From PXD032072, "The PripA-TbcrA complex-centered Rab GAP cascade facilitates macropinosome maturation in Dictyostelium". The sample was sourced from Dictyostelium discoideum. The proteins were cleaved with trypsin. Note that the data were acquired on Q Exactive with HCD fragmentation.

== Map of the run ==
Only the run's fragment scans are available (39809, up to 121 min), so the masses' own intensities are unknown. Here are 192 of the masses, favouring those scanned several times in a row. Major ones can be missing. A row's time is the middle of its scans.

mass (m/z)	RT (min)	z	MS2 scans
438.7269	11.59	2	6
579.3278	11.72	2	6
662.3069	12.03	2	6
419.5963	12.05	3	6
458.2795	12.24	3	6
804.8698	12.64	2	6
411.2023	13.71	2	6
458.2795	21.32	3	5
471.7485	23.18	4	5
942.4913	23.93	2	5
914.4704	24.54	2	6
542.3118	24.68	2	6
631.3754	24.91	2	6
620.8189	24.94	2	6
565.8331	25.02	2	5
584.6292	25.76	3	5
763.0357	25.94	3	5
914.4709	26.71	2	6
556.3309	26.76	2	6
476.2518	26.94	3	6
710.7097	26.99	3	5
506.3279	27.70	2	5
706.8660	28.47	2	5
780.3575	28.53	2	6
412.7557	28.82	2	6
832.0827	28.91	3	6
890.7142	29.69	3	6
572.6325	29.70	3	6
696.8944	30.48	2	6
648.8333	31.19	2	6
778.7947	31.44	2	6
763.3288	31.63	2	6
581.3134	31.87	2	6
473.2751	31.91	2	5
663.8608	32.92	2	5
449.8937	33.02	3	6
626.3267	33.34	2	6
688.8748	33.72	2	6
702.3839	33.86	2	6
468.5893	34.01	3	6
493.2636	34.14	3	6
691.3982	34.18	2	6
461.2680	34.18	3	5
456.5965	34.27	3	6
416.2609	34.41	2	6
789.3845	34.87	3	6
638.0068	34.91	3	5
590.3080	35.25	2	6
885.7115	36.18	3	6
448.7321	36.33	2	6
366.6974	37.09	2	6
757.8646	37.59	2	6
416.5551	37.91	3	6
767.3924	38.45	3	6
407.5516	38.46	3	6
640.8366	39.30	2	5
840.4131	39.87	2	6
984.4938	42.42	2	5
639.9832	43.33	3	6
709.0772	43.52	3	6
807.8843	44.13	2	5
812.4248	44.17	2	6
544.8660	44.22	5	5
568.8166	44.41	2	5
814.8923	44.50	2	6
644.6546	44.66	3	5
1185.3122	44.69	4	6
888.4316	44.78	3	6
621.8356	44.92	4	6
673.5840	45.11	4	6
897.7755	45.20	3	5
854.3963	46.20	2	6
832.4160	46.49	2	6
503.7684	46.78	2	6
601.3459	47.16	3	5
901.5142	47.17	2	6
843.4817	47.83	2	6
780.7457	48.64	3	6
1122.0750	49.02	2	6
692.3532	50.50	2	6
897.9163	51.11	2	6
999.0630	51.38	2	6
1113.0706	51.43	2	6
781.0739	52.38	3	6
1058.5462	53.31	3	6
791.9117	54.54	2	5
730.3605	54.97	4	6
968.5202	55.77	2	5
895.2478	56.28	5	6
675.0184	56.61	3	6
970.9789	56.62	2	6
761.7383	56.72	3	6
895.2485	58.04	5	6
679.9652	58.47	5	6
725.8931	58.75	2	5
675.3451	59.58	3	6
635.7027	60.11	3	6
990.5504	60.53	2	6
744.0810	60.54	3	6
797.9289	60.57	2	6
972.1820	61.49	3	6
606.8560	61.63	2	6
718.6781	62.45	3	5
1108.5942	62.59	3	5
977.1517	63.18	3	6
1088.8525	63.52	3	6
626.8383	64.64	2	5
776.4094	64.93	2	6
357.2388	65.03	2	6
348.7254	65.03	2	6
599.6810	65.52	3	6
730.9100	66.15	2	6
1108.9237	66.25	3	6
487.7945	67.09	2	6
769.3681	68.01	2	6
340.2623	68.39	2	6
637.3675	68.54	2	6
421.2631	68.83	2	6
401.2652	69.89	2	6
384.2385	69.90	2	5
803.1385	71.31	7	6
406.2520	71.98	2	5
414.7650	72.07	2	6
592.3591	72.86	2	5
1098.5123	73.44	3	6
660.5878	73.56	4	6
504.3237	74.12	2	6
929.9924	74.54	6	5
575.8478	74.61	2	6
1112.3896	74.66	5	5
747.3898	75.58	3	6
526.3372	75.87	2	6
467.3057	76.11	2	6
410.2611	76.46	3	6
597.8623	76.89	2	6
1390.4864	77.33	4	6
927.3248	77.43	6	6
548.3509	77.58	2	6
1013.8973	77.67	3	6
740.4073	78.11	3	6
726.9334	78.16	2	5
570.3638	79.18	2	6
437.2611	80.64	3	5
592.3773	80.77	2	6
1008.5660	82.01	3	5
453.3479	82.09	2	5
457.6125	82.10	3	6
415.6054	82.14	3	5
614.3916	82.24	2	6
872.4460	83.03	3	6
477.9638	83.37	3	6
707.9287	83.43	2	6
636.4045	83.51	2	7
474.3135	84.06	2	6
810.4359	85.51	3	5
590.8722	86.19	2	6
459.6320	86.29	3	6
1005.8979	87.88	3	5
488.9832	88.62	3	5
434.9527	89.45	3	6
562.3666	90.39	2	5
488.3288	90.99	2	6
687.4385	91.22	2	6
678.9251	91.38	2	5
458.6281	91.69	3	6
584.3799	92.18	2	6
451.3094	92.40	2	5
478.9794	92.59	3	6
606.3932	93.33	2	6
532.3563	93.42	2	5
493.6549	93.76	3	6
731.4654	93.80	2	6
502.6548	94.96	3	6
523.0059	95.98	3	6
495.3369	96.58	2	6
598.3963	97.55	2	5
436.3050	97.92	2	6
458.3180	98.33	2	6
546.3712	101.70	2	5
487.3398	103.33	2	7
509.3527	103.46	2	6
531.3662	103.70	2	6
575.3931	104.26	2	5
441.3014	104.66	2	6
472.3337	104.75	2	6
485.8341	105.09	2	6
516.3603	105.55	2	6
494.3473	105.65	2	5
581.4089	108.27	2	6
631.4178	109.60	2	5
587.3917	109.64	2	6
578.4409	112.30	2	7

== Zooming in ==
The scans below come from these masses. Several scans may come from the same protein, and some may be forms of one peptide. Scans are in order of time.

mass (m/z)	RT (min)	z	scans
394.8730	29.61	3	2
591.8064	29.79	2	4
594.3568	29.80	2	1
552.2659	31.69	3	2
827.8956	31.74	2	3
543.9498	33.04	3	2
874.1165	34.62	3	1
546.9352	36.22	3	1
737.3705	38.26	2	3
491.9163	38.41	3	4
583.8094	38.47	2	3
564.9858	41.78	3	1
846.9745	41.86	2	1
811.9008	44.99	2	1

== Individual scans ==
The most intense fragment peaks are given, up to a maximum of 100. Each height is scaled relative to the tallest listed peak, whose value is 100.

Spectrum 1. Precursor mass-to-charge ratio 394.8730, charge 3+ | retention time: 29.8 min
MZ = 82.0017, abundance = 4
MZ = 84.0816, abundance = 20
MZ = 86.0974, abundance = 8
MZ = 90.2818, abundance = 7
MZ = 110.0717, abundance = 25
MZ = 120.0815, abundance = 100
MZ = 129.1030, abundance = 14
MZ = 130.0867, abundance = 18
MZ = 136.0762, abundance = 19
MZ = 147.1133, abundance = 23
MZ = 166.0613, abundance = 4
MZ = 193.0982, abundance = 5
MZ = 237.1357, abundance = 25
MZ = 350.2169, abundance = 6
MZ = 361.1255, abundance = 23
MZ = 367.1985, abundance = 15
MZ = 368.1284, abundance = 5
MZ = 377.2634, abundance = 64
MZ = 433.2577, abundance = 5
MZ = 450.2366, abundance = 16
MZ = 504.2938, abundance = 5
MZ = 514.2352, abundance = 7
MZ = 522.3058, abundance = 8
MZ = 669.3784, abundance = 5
Assigned peaks: 147.1133 y(1) +K | 367.1985 y(3) +GY | 514.2352 y(4) +M(+15.99) | 237.1357 b(2) +VH | 350.2169 b(3) +L | 522.3058 b(5) +TA | 669.3784 b(6) +F | 129.1030 y(1)-H2O | 130.0867 y(1)-NH3 | 450.2366 y(4)-CH4SO | 433.2577 b(4)-H2O | 504.2938 b(5)-H2O | 368.1284 int. M(+15.99)GY | 84.0816 Imm-K-NH3 | 86.0974 Imm-L/I | 110.0717 Imm-H | 120.0815 Imm-F | 136.0762 Imm-Y
Peptide call: VHLTAFM(+15.99)GYK
Confidence: almost certain
Source protein: Large ribosomal subunit protein uL3 (rpl3, P34113)

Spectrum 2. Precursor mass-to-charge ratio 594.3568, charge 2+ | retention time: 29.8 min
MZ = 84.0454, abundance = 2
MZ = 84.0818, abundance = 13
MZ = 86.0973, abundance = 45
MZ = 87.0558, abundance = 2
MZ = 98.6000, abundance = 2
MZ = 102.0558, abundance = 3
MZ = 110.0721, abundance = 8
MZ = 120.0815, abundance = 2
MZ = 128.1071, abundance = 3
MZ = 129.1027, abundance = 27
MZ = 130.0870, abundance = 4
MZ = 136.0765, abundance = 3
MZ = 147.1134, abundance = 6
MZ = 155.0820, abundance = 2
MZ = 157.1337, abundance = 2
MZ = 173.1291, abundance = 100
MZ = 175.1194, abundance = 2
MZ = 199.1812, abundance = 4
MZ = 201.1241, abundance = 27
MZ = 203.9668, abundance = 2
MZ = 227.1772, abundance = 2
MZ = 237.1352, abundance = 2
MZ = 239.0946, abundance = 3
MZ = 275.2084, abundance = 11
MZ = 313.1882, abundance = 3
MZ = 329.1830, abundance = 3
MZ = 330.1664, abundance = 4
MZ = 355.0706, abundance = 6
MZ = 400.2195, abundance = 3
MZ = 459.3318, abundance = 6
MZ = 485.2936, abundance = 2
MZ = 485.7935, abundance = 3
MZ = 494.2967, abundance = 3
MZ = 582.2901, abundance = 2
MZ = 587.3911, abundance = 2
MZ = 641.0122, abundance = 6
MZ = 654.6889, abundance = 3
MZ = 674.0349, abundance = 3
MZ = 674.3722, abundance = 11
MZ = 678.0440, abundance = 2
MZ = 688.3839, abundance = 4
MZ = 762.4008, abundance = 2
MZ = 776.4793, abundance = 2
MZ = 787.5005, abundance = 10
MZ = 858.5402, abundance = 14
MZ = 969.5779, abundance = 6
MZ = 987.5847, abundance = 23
Assigned peaks: 147.1134 y(1) +K | 275.2084 y(2) +K | 459.3318 y(4) +AI | 587.3911 y(5) +Q | 787.5005 y(7) +SL | 858.5402 y(8) +A | 987.5847 y(9) +E | 494.2967 y(9) 2+ | 201.1241 b(2) +SI | 330.1664 b(3) +E | 129.1027 y(1)-H2O | 130.0870 y(1)-NH3 | 969.5779 y(9)-H2O | 485.2936 y(9)-H2O 2+ | 173.1291 a(2) | 313.1882 int. LQA | 329.1830 int. SLQ | 400.2195 int. ASLQ | 84.0454 Imm-E-H2O | 84.0818 Imm-K-NH3 | 86.0973 Imm-L/I | 102.0558 Imm-E
Peptide call: SIEASLQAIKK
Confidence: almost certain
Source protein: Large ribosomal subunit protein uL3 (rpl3, P34113)

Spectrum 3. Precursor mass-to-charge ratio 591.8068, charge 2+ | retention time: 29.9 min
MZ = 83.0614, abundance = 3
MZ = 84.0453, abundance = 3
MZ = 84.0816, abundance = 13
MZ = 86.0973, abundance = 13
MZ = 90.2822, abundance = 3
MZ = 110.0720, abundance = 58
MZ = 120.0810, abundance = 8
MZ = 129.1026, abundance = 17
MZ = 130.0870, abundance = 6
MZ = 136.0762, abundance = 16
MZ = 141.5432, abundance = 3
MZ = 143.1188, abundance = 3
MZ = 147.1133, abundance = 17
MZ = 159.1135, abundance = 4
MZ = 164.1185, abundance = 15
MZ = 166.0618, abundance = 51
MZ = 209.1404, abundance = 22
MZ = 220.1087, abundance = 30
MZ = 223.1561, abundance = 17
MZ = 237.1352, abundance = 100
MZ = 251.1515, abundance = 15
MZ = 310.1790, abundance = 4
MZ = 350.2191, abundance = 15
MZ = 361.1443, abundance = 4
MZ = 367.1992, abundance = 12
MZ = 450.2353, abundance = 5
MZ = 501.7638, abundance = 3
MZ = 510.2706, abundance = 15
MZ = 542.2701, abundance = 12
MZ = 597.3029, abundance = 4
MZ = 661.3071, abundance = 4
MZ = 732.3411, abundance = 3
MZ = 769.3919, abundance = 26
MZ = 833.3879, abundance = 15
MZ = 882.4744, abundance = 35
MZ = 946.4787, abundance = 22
The same neutral mass as scan 1, at another charge and at about the same time. Shared peaks include that scan's b(2), b(3), y(1) and y(3).
Assigned peaks: 147.1133 y(1) +K | 310.1790 y(2) +Y | 367.1992 y(3) +G | 661.3071 y(5) +FM(+15.99) | 732.3411 y(6) +A | 833.3879 y(7) +T | 946.4787 y(8) +L | 542.2701 y(9) 2+ +H | 237.1352 b(2) +VH | 350.2191 b(3) +L | 129.1026 y(1)-H2O | 130.0870 y(1)-NH3 | 450.2353 y(4)-CH4SO | 597.3029 y(5)-CH4SO | 769.3919 y(7)-CH4SO | 882.4744 y(8)-CH4SO | 510.2706 y(9)-CH4SO 2+ | 209.1404 a(2) | 223.1561 int. HL-CO | 251.1515 int. HL | 84.0816 Imm-K-NH3 | 86.0973 Imm-L/I | 110.0720 Imm-H | 120.0810 Imm-F | 136.0762 Imm-Y
Peptide call: VHLTAFM(+15.99)GYK
Confidence: almost certain
Source protein: Large ribosomal subunit protein uL3 (rpl3, P34113)

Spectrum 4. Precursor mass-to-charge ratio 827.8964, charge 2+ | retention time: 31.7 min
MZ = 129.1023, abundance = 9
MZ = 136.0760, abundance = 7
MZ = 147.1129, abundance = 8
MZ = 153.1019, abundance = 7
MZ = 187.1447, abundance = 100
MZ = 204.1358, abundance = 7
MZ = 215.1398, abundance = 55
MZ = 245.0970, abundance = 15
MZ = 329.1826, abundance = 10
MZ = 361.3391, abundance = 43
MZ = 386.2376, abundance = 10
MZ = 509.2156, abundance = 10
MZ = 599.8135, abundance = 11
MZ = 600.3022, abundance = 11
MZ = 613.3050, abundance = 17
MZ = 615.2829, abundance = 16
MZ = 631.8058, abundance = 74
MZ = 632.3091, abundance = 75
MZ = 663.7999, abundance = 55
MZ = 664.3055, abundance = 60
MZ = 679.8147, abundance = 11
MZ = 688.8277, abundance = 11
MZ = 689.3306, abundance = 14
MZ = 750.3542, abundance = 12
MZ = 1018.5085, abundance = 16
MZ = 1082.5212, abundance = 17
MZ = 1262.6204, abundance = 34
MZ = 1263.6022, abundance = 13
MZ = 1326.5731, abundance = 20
Assigned peaks: 147.1129 y(1) +K | 613.3050 y(5) | 750.3542 y(6) +H | 1082.5212 y(10) | 615.2829 y(11) 2+ +M(+15.99) | 1326.5731 y(12) +P | 663.7999 y(12) 2+ | 215.1398 b(2) +TI | 329.1826 b(3) +N | 129.1023 y(1)-H2O | 386.2376 y(4)-CH4SO | 1018.5085 y(10)-CH4SO | 631.8058 y(12)-CH4SO 2+ | 187.1447 a(2) | 245.0970 int. PM(+15.99) | 136.0760 Imm-Y | 632.3091 y(12)-CH4SO 2+ isotope | 664.3055 y(12) 2+ isotope
Peptide call: TINPM(+15.99)GGFAHYGM(+15.99)VK
Confidence: almost certain
Source protein: Large ribosomal subunit protein uL3 (rpl3, P34113)

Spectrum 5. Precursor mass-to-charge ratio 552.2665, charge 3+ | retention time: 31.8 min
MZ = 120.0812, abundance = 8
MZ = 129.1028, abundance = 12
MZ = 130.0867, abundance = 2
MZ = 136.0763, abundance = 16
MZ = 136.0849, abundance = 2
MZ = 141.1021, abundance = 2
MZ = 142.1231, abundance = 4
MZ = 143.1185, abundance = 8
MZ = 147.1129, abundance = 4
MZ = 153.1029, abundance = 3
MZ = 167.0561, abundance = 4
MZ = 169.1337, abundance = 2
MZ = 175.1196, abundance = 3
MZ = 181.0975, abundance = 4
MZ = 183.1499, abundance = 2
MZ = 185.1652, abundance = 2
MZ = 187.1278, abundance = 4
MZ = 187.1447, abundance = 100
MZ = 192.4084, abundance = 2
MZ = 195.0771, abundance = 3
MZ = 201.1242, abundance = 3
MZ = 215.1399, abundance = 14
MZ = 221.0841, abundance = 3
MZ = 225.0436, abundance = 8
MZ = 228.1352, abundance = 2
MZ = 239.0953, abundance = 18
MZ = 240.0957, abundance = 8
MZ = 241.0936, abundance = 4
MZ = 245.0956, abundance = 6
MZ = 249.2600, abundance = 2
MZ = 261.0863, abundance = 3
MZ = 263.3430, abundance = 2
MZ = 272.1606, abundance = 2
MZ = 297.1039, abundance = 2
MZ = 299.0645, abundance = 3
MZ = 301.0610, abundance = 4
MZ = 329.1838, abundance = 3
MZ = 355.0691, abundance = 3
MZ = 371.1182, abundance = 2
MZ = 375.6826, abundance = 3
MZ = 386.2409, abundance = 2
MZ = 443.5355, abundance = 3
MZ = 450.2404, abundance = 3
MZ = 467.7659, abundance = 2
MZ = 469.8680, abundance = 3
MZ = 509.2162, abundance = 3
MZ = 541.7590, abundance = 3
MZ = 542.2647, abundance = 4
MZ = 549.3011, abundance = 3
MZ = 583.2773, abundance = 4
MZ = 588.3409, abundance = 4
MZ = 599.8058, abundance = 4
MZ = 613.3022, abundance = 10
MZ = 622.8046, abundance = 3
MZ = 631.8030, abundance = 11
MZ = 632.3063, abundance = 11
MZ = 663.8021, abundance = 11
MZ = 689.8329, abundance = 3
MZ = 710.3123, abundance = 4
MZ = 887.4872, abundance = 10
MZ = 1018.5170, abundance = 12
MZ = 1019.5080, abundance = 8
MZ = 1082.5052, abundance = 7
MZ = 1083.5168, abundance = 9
Same neutral mass as scan 4, in a different charge state and at about the same time. Recurring here: that scan's b(2), b(3), y(1), y(5), y(10) and y(12) 2+.
Assigned peaks: 147.1129 y(1) +K | 450.2404 y(4) +GM(+15.99)V | 613.3022 y(5) +Y | 375.6826 y(6) 2+ +H | 1082.5052 y(10) | 541.7590 y(10) 2+ | 663.8021 y(12) 2+ +PM(+15.99) | 215.1399 b(2) +TI | 329.1838 b(3) +N | 129.1028 y(1)-H2O | 130.0867 y(1)-NH3 | 386.2409 y(4)-CH4SO | 549.3011 y(5)-CH4SO | 1018.5170 y(10)-CH4SO | 631.8030 y(12)-CH4SO 2+ | 187.1447 a(2) | 228.1352 int. IN | 245.0956 int. PM(+15.99) | 120.0812 Imm-F | 136.0763 Imm-Y | 542.2647 y(10) 2+ isotope | 632.3063 y(12)-CH4SO 2+ isotope | 1083.5168 y(10) isotope
Peptide call: TINPM(+15.99)GGFAHYGM(+15.99)VK
Confidence: almost certain
Source protein: Large ribosomal subunit protein uL3 (rpl3, P34113)

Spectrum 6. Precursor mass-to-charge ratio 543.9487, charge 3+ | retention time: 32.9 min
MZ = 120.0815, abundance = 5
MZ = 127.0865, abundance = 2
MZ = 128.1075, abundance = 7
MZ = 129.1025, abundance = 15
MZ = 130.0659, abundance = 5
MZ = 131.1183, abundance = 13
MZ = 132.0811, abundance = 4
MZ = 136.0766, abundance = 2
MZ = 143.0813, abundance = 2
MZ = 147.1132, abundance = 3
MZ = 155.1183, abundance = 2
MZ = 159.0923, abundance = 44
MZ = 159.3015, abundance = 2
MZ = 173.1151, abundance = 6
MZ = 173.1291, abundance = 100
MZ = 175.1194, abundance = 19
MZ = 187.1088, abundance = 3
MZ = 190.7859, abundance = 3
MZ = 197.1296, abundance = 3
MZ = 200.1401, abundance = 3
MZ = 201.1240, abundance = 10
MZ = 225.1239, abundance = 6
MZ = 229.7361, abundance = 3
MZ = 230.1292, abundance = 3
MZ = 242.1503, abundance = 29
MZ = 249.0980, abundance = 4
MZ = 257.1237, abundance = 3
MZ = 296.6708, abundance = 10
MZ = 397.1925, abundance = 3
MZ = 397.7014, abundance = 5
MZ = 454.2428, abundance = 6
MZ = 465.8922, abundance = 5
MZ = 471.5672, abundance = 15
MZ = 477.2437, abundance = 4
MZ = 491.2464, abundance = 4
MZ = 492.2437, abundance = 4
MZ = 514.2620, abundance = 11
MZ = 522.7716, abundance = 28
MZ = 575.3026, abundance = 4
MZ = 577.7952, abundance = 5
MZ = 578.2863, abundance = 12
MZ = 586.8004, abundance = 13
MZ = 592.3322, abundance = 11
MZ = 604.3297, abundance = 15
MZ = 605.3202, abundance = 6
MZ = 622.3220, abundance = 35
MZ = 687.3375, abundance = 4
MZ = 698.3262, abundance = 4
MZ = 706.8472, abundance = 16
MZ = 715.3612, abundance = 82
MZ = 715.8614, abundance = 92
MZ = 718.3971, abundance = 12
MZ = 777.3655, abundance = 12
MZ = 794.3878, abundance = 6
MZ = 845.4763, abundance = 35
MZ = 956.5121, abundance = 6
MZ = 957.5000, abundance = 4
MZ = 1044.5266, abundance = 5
Assigned peaks: 175.1194 y(1) +R | 592.3322 y(4) +NFR | 296.6708 y(4) 2+ | 794.3878 y(6) +SD | 397.7014 y(6) 2+ | 454.2428 y(7) 2+ +L | 1044.5266 y(8) +H | 522.7716 y(8) 2+ | 586.8004 y(9) 2+ +Q | 622.3220 y(10) 2+ +A | 715.3612 y(11) 2+ +W | 477.2437 y(11) 3+ | 201.1240 b(2) +TV | 575.3026 y(4)-NH3 | 777.3655 y(6)-NH3 | 514.2620 y(8)-NH3 2+ | 577.7952 y(9)-H2O 2+ | 578.2863 y(9)-NH3 2+ | 706.8472 y(11)-NH3 2+ | 173.1291 a(2) | 120.0815 Imm-F | 159.0923 Imm-W | 715.8614 y(11) 2+ isotope
Peptide call: TVWAQHLSDNFRR
Confidence: almost certain
Source protein: Large ribosomal subunit protein uL3 (rpl3, P34113)

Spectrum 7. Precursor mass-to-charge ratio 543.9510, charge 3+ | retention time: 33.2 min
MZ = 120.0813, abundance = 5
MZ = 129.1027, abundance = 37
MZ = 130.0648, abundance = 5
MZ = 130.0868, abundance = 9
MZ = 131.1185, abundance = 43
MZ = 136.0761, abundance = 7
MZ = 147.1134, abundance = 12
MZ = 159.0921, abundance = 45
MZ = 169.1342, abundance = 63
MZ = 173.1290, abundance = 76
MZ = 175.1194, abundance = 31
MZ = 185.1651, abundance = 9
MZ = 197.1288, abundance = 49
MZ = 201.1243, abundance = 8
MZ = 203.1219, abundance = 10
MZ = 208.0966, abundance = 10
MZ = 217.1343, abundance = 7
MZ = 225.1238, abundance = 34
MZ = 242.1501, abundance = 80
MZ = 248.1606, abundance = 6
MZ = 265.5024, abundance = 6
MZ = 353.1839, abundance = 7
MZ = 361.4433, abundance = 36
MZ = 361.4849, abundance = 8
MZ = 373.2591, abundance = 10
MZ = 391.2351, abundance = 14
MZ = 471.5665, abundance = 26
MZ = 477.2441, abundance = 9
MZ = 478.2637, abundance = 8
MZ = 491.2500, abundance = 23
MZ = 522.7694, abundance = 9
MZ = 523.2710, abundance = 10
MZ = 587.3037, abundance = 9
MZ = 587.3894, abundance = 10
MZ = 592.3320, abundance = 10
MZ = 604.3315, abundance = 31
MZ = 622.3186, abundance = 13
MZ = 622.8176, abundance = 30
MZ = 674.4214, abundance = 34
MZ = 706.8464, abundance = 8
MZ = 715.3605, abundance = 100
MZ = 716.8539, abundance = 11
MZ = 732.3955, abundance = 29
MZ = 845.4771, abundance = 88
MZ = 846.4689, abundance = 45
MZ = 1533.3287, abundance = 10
Same precursor as scan 6 and at about the same time. The peaks in common include that scan's b(2), y(1), y(4), y(8) 2+, y(10) 2+, y(11) 2+ and y(11) 3+.
Assigned peaks: 175.1194 y(1) +R | 592.3320 y(4) +NFR | 522.7694 y(8) 2+ | 622.3186 y(10) 2+ +AQ | 715.3605 y(11) 2+ +W | 477.2441 y(11) 3+ | 201.1243 b(2) +TV | 706.8464 y(11)-NH3 2+ | 173.1290 a(2) | 120.0813 Imm-F | 159.0921 Imm-W | 523.2710 y(8) 2+ isotope
Peptide call: TVWAQHLSDNFRR
Confidence: highly likely
Source protein: Large ribosomal subunit protein uL3 (rpl3, P34113)

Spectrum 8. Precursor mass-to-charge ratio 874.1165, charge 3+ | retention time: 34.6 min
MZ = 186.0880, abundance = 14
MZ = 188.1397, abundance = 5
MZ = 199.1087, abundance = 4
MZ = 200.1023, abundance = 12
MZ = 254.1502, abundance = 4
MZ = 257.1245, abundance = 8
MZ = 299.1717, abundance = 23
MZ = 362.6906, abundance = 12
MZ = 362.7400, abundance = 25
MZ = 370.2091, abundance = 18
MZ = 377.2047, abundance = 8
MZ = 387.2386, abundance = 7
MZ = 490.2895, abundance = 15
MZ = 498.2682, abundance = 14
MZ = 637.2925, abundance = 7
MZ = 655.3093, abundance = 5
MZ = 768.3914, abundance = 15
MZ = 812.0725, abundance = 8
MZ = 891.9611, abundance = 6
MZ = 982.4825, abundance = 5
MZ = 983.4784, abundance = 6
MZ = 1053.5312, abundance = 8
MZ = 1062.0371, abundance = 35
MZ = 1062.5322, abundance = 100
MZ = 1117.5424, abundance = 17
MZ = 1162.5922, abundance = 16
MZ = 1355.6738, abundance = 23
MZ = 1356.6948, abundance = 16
Assigned peaks: 377.2047 y(3) +TEK | 490.2895 y(4) +L | 982.4825 y(8) | 1355.6738 y(12) | 1062.0371 y(19) 2+ | 299.1717 b(3) +IGQ | 370.2091 b(4) +A | 498.2682 b(5) +Q | 1053.5312 y(19)-NH3 2+ | 1117.5424 y(20)-NH3 2+ | 257.1245 int. GQA | 655.3093 int. PEDGKQ | 983.4784 y(8) isotope
Peptide call: IGQAQPEDGKQISTGKTEFDLTEK
Confidence: highly likely
Source protein: Large ribosomal subunit protein uL3 (rpl3, P34113)

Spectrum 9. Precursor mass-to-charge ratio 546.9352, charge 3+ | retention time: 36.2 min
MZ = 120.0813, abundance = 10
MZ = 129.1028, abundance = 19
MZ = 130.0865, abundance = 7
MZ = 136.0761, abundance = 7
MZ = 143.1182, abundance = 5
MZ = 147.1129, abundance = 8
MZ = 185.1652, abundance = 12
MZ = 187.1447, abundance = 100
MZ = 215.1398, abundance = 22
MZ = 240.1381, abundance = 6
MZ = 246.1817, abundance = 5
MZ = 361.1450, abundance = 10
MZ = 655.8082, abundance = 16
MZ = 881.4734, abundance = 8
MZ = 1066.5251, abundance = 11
Relative to scan 5, this peptide measures about 15.99 Da lighter. The peaks in common include that scan's b(2) and y(1). Shifted by that mass, divided by the ion's charge: that scan's y(10) to 1066.5251, y(12) 2+ to 655.8082.
Assigned peaks: 147.1129 y(1) +K | 246.1817 y(2) +V | 1066.5251 y(10) | 655.8082 y(12) 2+ +PM(+15.99) | 215.1398 b(2) +TI | 129.1028 y(1)-H2O | 130.0865 y(1)-NH3 | 187.1447 a(2) | 120.0813 Imm-F | 136.0761 Imm-Y
Peptide call: TINPM(+15.99)GGFAHYGMVK
Confidence: more likely than not
Close rivals: TINPMGGFAHYGM(+15.99)VK, less likely
Too few site-determining ions to place the modification firmly.
Source protein: Large ribosomal subunit protein uL3 (rpl3, P34113)

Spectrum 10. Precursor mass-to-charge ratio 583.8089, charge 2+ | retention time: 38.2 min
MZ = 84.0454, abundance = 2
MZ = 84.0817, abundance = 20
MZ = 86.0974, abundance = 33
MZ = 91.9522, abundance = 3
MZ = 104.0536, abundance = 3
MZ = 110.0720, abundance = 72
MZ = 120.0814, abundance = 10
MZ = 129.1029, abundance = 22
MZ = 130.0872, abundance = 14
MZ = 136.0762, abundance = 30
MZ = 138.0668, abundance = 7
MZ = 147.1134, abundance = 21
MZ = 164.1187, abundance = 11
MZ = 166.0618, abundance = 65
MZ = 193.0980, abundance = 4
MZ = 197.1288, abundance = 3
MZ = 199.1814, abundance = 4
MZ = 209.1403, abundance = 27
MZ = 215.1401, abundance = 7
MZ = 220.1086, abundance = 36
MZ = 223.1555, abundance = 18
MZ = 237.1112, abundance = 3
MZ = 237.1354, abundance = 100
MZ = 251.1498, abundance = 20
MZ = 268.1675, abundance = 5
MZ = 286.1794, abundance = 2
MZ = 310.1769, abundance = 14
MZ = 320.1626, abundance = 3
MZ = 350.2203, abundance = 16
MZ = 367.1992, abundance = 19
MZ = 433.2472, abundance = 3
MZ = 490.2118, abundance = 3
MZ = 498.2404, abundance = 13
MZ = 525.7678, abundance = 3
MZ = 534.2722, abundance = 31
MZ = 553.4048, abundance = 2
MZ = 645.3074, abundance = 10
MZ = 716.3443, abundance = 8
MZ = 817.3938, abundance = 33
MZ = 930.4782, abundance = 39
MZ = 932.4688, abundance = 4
Against scan 1, the neutral mass is about 15.99 Da lighter. Recurring here: scan 1's b(2), b(3), y(1) and y(3). Shifted by that mass: that scan's y(4) to 498.2404.
Assigned peaks: 147.1134 y(1) +K | 310.1769 y(2) +Y | 367.1992 y(3) +G | 498.2404 y(4) +M | 645.3074 y(5) +F | 716.3443 y(6) +A | 817.3938 y(7) +T | 930.4782 y(8) +L | 534.2722 y(9) 2+ +H | 237.1354 b(2) +VH | 350.2203 b(3) +L | 129.1029 y(1)-H2O | 130.0872 y(1)-NH3 | 209.1403 a(2) | 197.1288 int. LT-H2O | 215.1401 int. LT | 223.1555 int. HL-CO | 251.1498 int. HL | 268.1675 int. LTA-H2O | 286.1794 int. LTA | 320.1626 int. TAF | 433.2472 int. LTAF | 84.0817 Imm-K-NH3 | 86.0974 Imm-L/I | 104.0536 Imm-M | 110.0720 Imm-H | 120.0814 Imm-F | 136.0762 Imm-Y
Peptide call: VHLTAFMGYK
Confidence: almost certain
Source protein: Large ribosomal subunit protein uL3 (rpl3, P34113)

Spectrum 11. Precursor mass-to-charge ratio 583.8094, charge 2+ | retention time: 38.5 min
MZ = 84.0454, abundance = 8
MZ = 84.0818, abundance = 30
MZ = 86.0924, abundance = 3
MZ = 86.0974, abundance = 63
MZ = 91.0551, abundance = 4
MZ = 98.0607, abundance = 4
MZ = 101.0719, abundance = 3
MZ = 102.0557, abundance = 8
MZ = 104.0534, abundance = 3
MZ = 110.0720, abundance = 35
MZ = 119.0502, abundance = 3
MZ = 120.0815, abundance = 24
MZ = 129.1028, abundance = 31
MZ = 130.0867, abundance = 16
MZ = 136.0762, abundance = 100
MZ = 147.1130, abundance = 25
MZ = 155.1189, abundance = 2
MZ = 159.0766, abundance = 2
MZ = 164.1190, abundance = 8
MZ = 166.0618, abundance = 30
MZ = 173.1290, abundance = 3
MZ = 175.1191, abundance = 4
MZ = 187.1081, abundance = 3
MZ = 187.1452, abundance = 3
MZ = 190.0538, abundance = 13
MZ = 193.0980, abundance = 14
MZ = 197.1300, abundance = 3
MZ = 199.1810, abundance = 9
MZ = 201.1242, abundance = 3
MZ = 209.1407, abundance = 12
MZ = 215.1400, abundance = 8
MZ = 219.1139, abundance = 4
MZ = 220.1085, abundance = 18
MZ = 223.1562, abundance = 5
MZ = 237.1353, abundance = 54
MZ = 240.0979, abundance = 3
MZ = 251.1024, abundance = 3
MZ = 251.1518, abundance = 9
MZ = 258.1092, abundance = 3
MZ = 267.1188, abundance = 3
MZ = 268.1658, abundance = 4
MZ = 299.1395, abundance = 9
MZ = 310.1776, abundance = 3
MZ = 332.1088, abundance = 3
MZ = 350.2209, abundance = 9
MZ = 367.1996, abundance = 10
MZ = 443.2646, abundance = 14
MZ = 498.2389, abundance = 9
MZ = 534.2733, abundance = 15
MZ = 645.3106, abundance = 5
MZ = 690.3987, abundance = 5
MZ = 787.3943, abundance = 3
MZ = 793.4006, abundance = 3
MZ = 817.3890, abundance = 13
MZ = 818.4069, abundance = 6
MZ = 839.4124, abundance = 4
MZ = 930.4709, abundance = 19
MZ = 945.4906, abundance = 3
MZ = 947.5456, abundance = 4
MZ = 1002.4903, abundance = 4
The same precursor as scan 10 and at about the same time. The peaks in common include that scan's y(1), y(2), y(3), y(4), y(5), y(7), y(8) and y(9) 2+.
Assigned peaks: 147.1130 y(1) +K | 310.1776 y(2) +Y | 367.1996 y(3) +G | 498.2389 y(4) +M | 645.3106 y(5) +F | 817.3890 y(7) +TA | 930.4709 y(8) +L | 534.2733 y(9) 2+ +H | 237.1353 b(2) +VH | 350.2209 b(3) +L | 129.1028 y(1)-H2O | 130.0867 y(1)-NH3 | 1002.4903 b(9)-H2O | 209.1407 a(2) | 187.1452 int. LT-CO | 197.1300 int. LT-H2O | 215.1400 int. LT | 219.1139 int. AF | 223.1562 int. HL-CO | 251.1518 int. HL | 84.0818 Imm-K-NH3 | 86.0974 Imm-L/I | 104.0534 Imm-M | 110.0720 Imm-H | 120.0815 Imm-F | 136.0762 Imm-Y
Peptide call: VHLTAFMGYK
Confidence: almost certain
Source protein: Large ribosomal subunit protein uL3 (rpl3, P34113)

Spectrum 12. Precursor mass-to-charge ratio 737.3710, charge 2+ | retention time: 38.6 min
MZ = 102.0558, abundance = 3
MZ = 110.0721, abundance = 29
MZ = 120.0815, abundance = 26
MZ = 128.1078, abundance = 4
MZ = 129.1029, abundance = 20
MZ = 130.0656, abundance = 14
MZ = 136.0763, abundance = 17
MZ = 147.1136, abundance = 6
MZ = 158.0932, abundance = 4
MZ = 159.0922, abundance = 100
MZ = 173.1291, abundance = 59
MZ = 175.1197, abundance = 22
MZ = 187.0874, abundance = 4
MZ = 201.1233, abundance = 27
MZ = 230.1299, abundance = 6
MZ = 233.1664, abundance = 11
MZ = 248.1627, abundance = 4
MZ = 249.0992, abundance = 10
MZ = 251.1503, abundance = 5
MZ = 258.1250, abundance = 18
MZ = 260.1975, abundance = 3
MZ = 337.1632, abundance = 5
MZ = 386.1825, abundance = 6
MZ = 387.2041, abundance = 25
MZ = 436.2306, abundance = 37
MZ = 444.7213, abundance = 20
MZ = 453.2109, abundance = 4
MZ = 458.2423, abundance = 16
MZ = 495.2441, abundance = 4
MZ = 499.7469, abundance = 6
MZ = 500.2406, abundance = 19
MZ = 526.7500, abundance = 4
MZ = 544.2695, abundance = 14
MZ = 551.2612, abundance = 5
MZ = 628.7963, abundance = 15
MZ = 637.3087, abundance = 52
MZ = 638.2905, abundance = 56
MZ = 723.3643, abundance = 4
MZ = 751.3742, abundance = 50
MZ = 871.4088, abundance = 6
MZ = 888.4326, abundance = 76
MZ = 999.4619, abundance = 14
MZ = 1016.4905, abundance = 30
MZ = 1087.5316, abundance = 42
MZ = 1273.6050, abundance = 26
Relative to scan 6, this peptide measures about 156.10 Da lighter. Shared peaks include that scan's b(2) and y(1). Moved by the same mass, divided by the ion's charge: scan 6's y(4) to 436.2306 (y(3) here), y(6) to 638.2905 (y(5) here), y(8) to 888.4326 (y(7) here), y(8) 2+ to 444.7213 (y(7) 2+ here), y(10) 2+ to 544.2695 (y(9) 2+ here).
Assigned peaks: 175.1197 y(1) +R | 436.2306 y(3) +NF | 551.2612 y(4) +D | 638.2905 y(5) +S | 751.3742 y(6) +L | 888.4326 y(7) +H | 444.7213 y(7) 2+ | 1016.4905 y(8) +Q | 1087.5316 y(9) +A | 544.2695 y(9) 2+ | 1273.6050 y(10) +W | 637.3087 y(10) 2+ | 201.1233 b(2) +TV | 387.2041 b(3) +W | 458.2423 b(4) +A | 723.3643 b(6) +QH | 158.0932 y(1)-NH3 | 871.4088 y(7)-NH3 | 999.4619 y(8)-NH3 | 499.7469 y(8)-H2O 2+ | 500.2406 y(8)-NH3 2+ | 628.7963 y(10)-NH3 2+ | 173.1291 a(2) | 230.1299 int. WA-CO | 251.1503 int. HL | 258.1250 int. WA | 337.1632 int. AQH | 386.1825 int. WAQ | 453.2109 int. HLSD | 110.0721 Imm-H | 120.0815 Imm-F | 159.0922 Imm-W
Peptide call: TVWAQHLSDNFR
Confidence: almost certain
Source protein: Large ribosomal subunit protein uL3 (rpl3, P34113)

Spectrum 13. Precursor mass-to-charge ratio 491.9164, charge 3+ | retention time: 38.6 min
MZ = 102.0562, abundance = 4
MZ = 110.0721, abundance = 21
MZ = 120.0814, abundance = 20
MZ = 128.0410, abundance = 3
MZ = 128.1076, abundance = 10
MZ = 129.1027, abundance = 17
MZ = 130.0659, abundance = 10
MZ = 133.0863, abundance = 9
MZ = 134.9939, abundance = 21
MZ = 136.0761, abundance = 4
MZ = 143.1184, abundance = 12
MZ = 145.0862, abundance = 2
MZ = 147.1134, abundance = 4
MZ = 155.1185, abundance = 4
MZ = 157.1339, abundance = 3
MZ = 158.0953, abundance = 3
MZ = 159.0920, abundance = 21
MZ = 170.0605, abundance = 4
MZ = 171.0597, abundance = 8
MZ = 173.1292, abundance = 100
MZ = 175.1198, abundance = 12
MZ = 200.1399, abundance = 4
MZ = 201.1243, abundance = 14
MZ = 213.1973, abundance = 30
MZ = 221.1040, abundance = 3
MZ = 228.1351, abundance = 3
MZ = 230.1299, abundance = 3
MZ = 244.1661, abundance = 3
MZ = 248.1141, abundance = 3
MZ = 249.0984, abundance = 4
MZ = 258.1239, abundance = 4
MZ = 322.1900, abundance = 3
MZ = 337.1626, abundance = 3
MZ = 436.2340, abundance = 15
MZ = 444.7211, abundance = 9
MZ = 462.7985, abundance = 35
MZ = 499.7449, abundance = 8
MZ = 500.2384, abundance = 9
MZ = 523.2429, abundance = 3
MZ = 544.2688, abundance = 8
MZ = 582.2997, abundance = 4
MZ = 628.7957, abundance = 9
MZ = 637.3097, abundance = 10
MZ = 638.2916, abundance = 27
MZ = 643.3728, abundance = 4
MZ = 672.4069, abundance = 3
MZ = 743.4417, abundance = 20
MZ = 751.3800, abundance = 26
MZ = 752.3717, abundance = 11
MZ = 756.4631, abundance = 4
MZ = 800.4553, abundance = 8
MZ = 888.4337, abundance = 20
The same neutral mass as scan 12, at another charge and at about the same time. Shared peaks include scan 12's y(1), y(3), y(5), y(6), y(7), y(7) 2+, y(9) 2+ and y(10) 2+.
Assigned peaks: 175.1198 y(1) +R | 322.1900 y(2) +F | 436.2340 y(3) +N | 638.2916 y(5) +SD | 751.3800 y(6) +L | 888.4337 y(7) +H | 444.7211 y(7) 2+ | 544.2688 y(9) 2+ +AQ | 637.3097 y(10) 2+ +W | 201.1243 b(2) +TV | 158.0953 y(1)-NH3 | 499.7449 y(8)-H2O 2+ | 500.2384 y(8)-NH3 2+ | 628.7957 y(10)-NH3 2+ | 173.1292 a(2) | 230.1299 int. WA-CO | 258.1239 int. WA | 337.1626 int. AQH | 523.2429 int. WAQH | 110.0721 Imm-H | 120.0814 Imm-F | 159.0920 Imm-W
Peptide call: TVWAQHLSDNFR
Confidence: almost certain
Source protein: Large ribosomal subunit protein uL3 (rpl3, P34113)

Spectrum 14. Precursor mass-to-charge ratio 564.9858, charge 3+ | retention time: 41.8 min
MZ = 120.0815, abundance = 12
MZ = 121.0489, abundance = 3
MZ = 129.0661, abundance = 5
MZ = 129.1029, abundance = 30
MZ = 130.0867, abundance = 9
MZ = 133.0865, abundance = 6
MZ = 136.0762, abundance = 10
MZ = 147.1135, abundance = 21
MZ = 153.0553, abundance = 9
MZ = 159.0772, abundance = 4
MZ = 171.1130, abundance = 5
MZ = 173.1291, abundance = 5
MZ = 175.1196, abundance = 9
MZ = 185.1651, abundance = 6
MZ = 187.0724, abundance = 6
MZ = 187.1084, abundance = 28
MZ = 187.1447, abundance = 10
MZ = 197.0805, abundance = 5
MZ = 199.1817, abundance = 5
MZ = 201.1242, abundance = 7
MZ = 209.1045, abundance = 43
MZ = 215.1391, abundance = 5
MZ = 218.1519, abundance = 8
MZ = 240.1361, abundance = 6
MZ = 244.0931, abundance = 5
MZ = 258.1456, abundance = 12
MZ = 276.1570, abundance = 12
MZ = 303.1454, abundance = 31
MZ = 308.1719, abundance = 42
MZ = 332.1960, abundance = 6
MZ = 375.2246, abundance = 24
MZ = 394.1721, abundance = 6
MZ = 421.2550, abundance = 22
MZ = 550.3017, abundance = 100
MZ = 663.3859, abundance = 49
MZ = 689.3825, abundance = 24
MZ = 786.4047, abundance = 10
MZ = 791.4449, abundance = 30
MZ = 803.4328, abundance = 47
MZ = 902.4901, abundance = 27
Assigned peaks: 147.1135 y(1) +K | 276.1570 y(2) +E | 375.2246 y(3) +V | 689.3825 y(7) | 803.4328 y(8) +N | 902.4901 y(9) +V | 209.1045 b(2) +AH | 308.1719 b(3) +V | 421.2550 b(4) +L | 550.3017 b(5) +E | 663.3859 b(6) +I | 332.1960 b(6) 2+ | 791.4449 b(7) +Q | 129.1029 y(1)-H2O | 130.0867 y(1)-NH3 | 258.1456 y(2)-H2O | 786.4047 y(8)-NH3 | 173.1291 int. SI-CO | 201.1242 int. SI
Peptide call: AHVLEIQVNGGSIVEK
Confidence: almost certain
Source protein: Large ribosomal subunit protein uL3 (rpl3, P34113)

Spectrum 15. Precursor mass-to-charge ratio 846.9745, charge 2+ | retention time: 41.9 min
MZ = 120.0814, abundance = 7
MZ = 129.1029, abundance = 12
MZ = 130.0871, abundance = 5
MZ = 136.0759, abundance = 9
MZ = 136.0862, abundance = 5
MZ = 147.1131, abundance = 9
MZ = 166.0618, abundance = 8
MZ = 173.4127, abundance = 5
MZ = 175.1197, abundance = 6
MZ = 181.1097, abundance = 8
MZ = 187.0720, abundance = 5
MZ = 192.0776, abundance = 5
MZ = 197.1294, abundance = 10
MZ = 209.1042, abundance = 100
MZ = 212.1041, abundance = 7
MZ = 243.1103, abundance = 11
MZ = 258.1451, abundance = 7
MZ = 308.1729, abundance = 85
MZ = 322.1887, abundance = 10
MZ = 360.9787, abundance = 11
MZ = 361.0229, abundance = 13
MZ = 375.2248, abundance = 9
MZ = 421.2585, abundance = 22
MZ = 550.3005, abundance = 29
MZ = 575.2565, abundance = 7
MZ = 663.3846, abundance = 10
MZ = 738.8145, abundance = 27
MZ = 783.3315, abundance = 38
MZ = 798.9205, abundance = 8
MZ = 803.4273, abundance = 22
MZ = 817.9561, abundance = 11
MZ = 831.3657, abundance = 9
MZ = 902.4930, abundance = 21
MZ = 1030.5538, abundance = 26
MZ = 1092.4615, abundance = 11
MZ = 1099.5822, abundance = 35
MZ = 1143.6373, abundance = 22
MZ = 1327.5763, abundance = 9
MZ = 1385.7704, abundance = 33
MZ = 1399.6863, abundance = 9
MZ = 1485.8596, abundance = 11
The same neutral mass as scan 14, in a different charge state and at about the same time. Recurring here: that scan's b(3), b(4), b(5), b(6), y(1), y(3), y(8) and y(9).
Assigned peaks: 147.1131 y(1) +K | 375.2248 y(3) +VE | 803.4273 y(8) | 902.4930 y(9) +V | 1030.5538 y(10) +Q | 1143.6373 y(11) +I | 1385.7704 y(13) +LE | 209.1042 b(2) +AH | 308.1729 b(3) +V | 421.2585 b(4) +L | 550.3005 b(5) +E | 663.3846 b(6) +I | 129.1029 y(1)-H2O | 130.0871 y(1)-NH3 | 258.1451 y(2)-H2O | 181.1097 a(2)
Peptide call: AHVLEIQVNGGSIVEK
Confidence: almost certain
Source protein: Large ribosomal subunit protein uL3 (rpl3, P34113)

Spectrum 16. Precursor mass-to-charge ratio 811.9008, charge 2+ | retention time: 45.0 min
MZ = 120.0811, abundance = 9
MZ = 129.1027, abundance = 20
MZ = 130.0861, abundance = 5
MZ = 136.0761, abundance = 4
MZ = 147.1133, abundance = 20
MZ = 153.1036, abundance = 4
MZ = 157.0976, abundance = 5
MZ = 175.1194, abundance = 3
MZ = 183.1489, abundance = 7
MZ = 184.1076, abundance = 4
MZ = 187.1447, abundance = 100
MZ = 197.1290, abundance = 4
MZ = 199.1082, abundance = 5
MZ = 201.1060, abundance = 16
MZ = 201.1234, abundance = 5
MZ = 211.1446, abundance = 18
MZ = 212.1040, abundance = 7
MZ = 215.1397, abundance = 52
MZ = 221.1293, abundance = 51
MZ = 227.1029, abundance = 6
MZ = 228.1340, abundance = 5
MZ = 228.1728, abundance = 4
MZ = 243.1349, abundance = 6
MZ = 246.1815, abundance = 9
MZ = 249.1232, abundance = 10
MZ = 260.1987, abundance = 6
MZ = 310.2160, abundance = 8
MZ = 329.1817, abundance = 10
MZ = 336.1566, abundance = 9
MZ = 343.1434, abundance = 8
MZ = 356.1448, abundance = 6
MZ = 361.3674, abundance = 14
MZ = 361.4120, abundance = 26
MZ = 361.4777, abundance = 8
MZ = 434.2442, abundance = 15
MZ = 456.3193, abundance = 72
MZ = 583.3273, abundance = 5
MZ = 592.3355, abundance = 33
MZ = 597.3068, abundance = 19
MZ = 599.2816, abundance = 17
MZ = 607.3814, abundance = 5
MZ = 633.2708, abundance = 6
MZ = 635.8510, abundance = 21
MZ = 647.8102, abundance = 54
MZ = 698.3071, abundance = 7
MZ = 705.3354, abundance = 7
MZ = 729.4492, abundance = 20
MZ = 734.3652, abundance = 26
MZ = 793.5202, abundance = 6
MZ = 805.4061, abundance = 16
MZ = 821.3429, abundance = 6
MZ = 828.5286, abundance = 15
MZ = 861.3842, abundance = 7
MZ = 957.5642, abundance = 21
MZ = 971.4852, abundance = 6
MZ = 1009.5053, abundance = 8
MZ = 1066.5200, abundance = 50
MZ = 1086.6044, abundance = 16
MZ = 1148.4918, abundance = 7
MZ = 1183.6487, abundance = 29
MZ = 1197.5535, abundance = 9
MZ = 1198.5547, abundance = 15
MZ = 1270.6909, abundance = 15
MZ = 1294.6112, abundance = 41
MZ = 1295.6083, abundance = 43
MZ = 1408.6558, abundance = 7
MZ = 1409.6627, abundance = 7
Compared with scan 5, the neutral mass is about 31.99 Da lighter. Recurring here: that scan's b(2), b(3) and y(1). Moved by the same mass, divided by the ion's charge: scan 5's y(12) 2+ to 647.8102.
Assigned peaks: 147.1133 y(1) +K | 246.1815 y(2) +V | 434.2442 y(4) +GM | 597.3068 y(5) +Y | 734.3652 y(6) +H | 805.4061 y(7) +A | 1009.5053 y(9) +GF | 1066.5200 y(10) +G | 1197.5535 y(11) +M | 599.2816 y(11) 2+ | 1294.6112 y(12) +P | 647.8102 y(12) 2+ | 1408.6558 y(13) +N | 215.1397 b(2) +TI | 329.1817 b(3) +N | 129.1027 y(1)-H2O | 130.0861 y(1)-NH3 | 228.1728 y(2)-H2O | 197.1290 b(2)-H2O | 187.1447 a(2) | 184.1076 int. NP-CO | 212.1040 int. NP | 228.1340 int. IN | 343.1434 int. NPM | 120.0811 Imm-F | 136.0761 Imm-Y | 1295.6083 y(12) isotope | 1409.6627 y(13) isotope
Peptide call: TINPMGGFAHYGMVK
Confidence: almost certain
Source protein: Large ribosomal subunit protein uL3 (rpl3, P34113)

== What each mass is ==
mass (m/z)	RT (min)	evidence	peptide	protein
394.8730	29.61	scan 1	VHLTAFM(+15.99)GYK	rpl3
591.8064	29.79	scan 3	VHLTAFM(+15.99)GYK	rpl3
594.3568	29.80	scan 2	SIEASLQAIKK	rpl3
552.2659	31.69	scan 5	TINPM(+15.99)GGFAHYGM(+15.99)VK	rpl3
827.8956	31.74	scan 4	TINPM(+15.99)GGFAHYGM(+15.99)VK	rpl3
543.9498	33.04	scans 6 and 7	TVWAQHLSDNFRR	rpl3
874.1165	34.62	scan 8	IGQAQPEDGKQISTGKTEFDLTEK	rpl3
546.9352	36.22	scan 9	TINPM(+15.99)GGFAHYGMVK (site uncertain)	rpl3
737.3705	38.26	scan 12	TVWAQHLSDNFR	rpl3
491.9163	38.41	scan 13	TVWAQHLSDNFR	rpl3
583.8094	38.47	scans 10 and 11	VHLTAFMGYK	rpl3
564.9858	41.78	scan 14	AHVLEIQVNGGSIVEK	rpl3
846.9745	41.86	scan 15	AHVLEIQVNGGSIVEK	rpl3
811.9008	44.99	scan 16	TINPMGGFAHYGMVK	rpl3

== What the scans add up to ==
- Scans 1, 2, 3, 4, 5, 6, 7, 8, 9, 10, 11, 12, 13, 14, 15 and 16: 7 peptides of Large ribosomal subunit protein uL3 (rpl3, P34113). These scans cover residues 41-50, 104-116, 146-156, 179-194 and 288-326 of its 398 residues.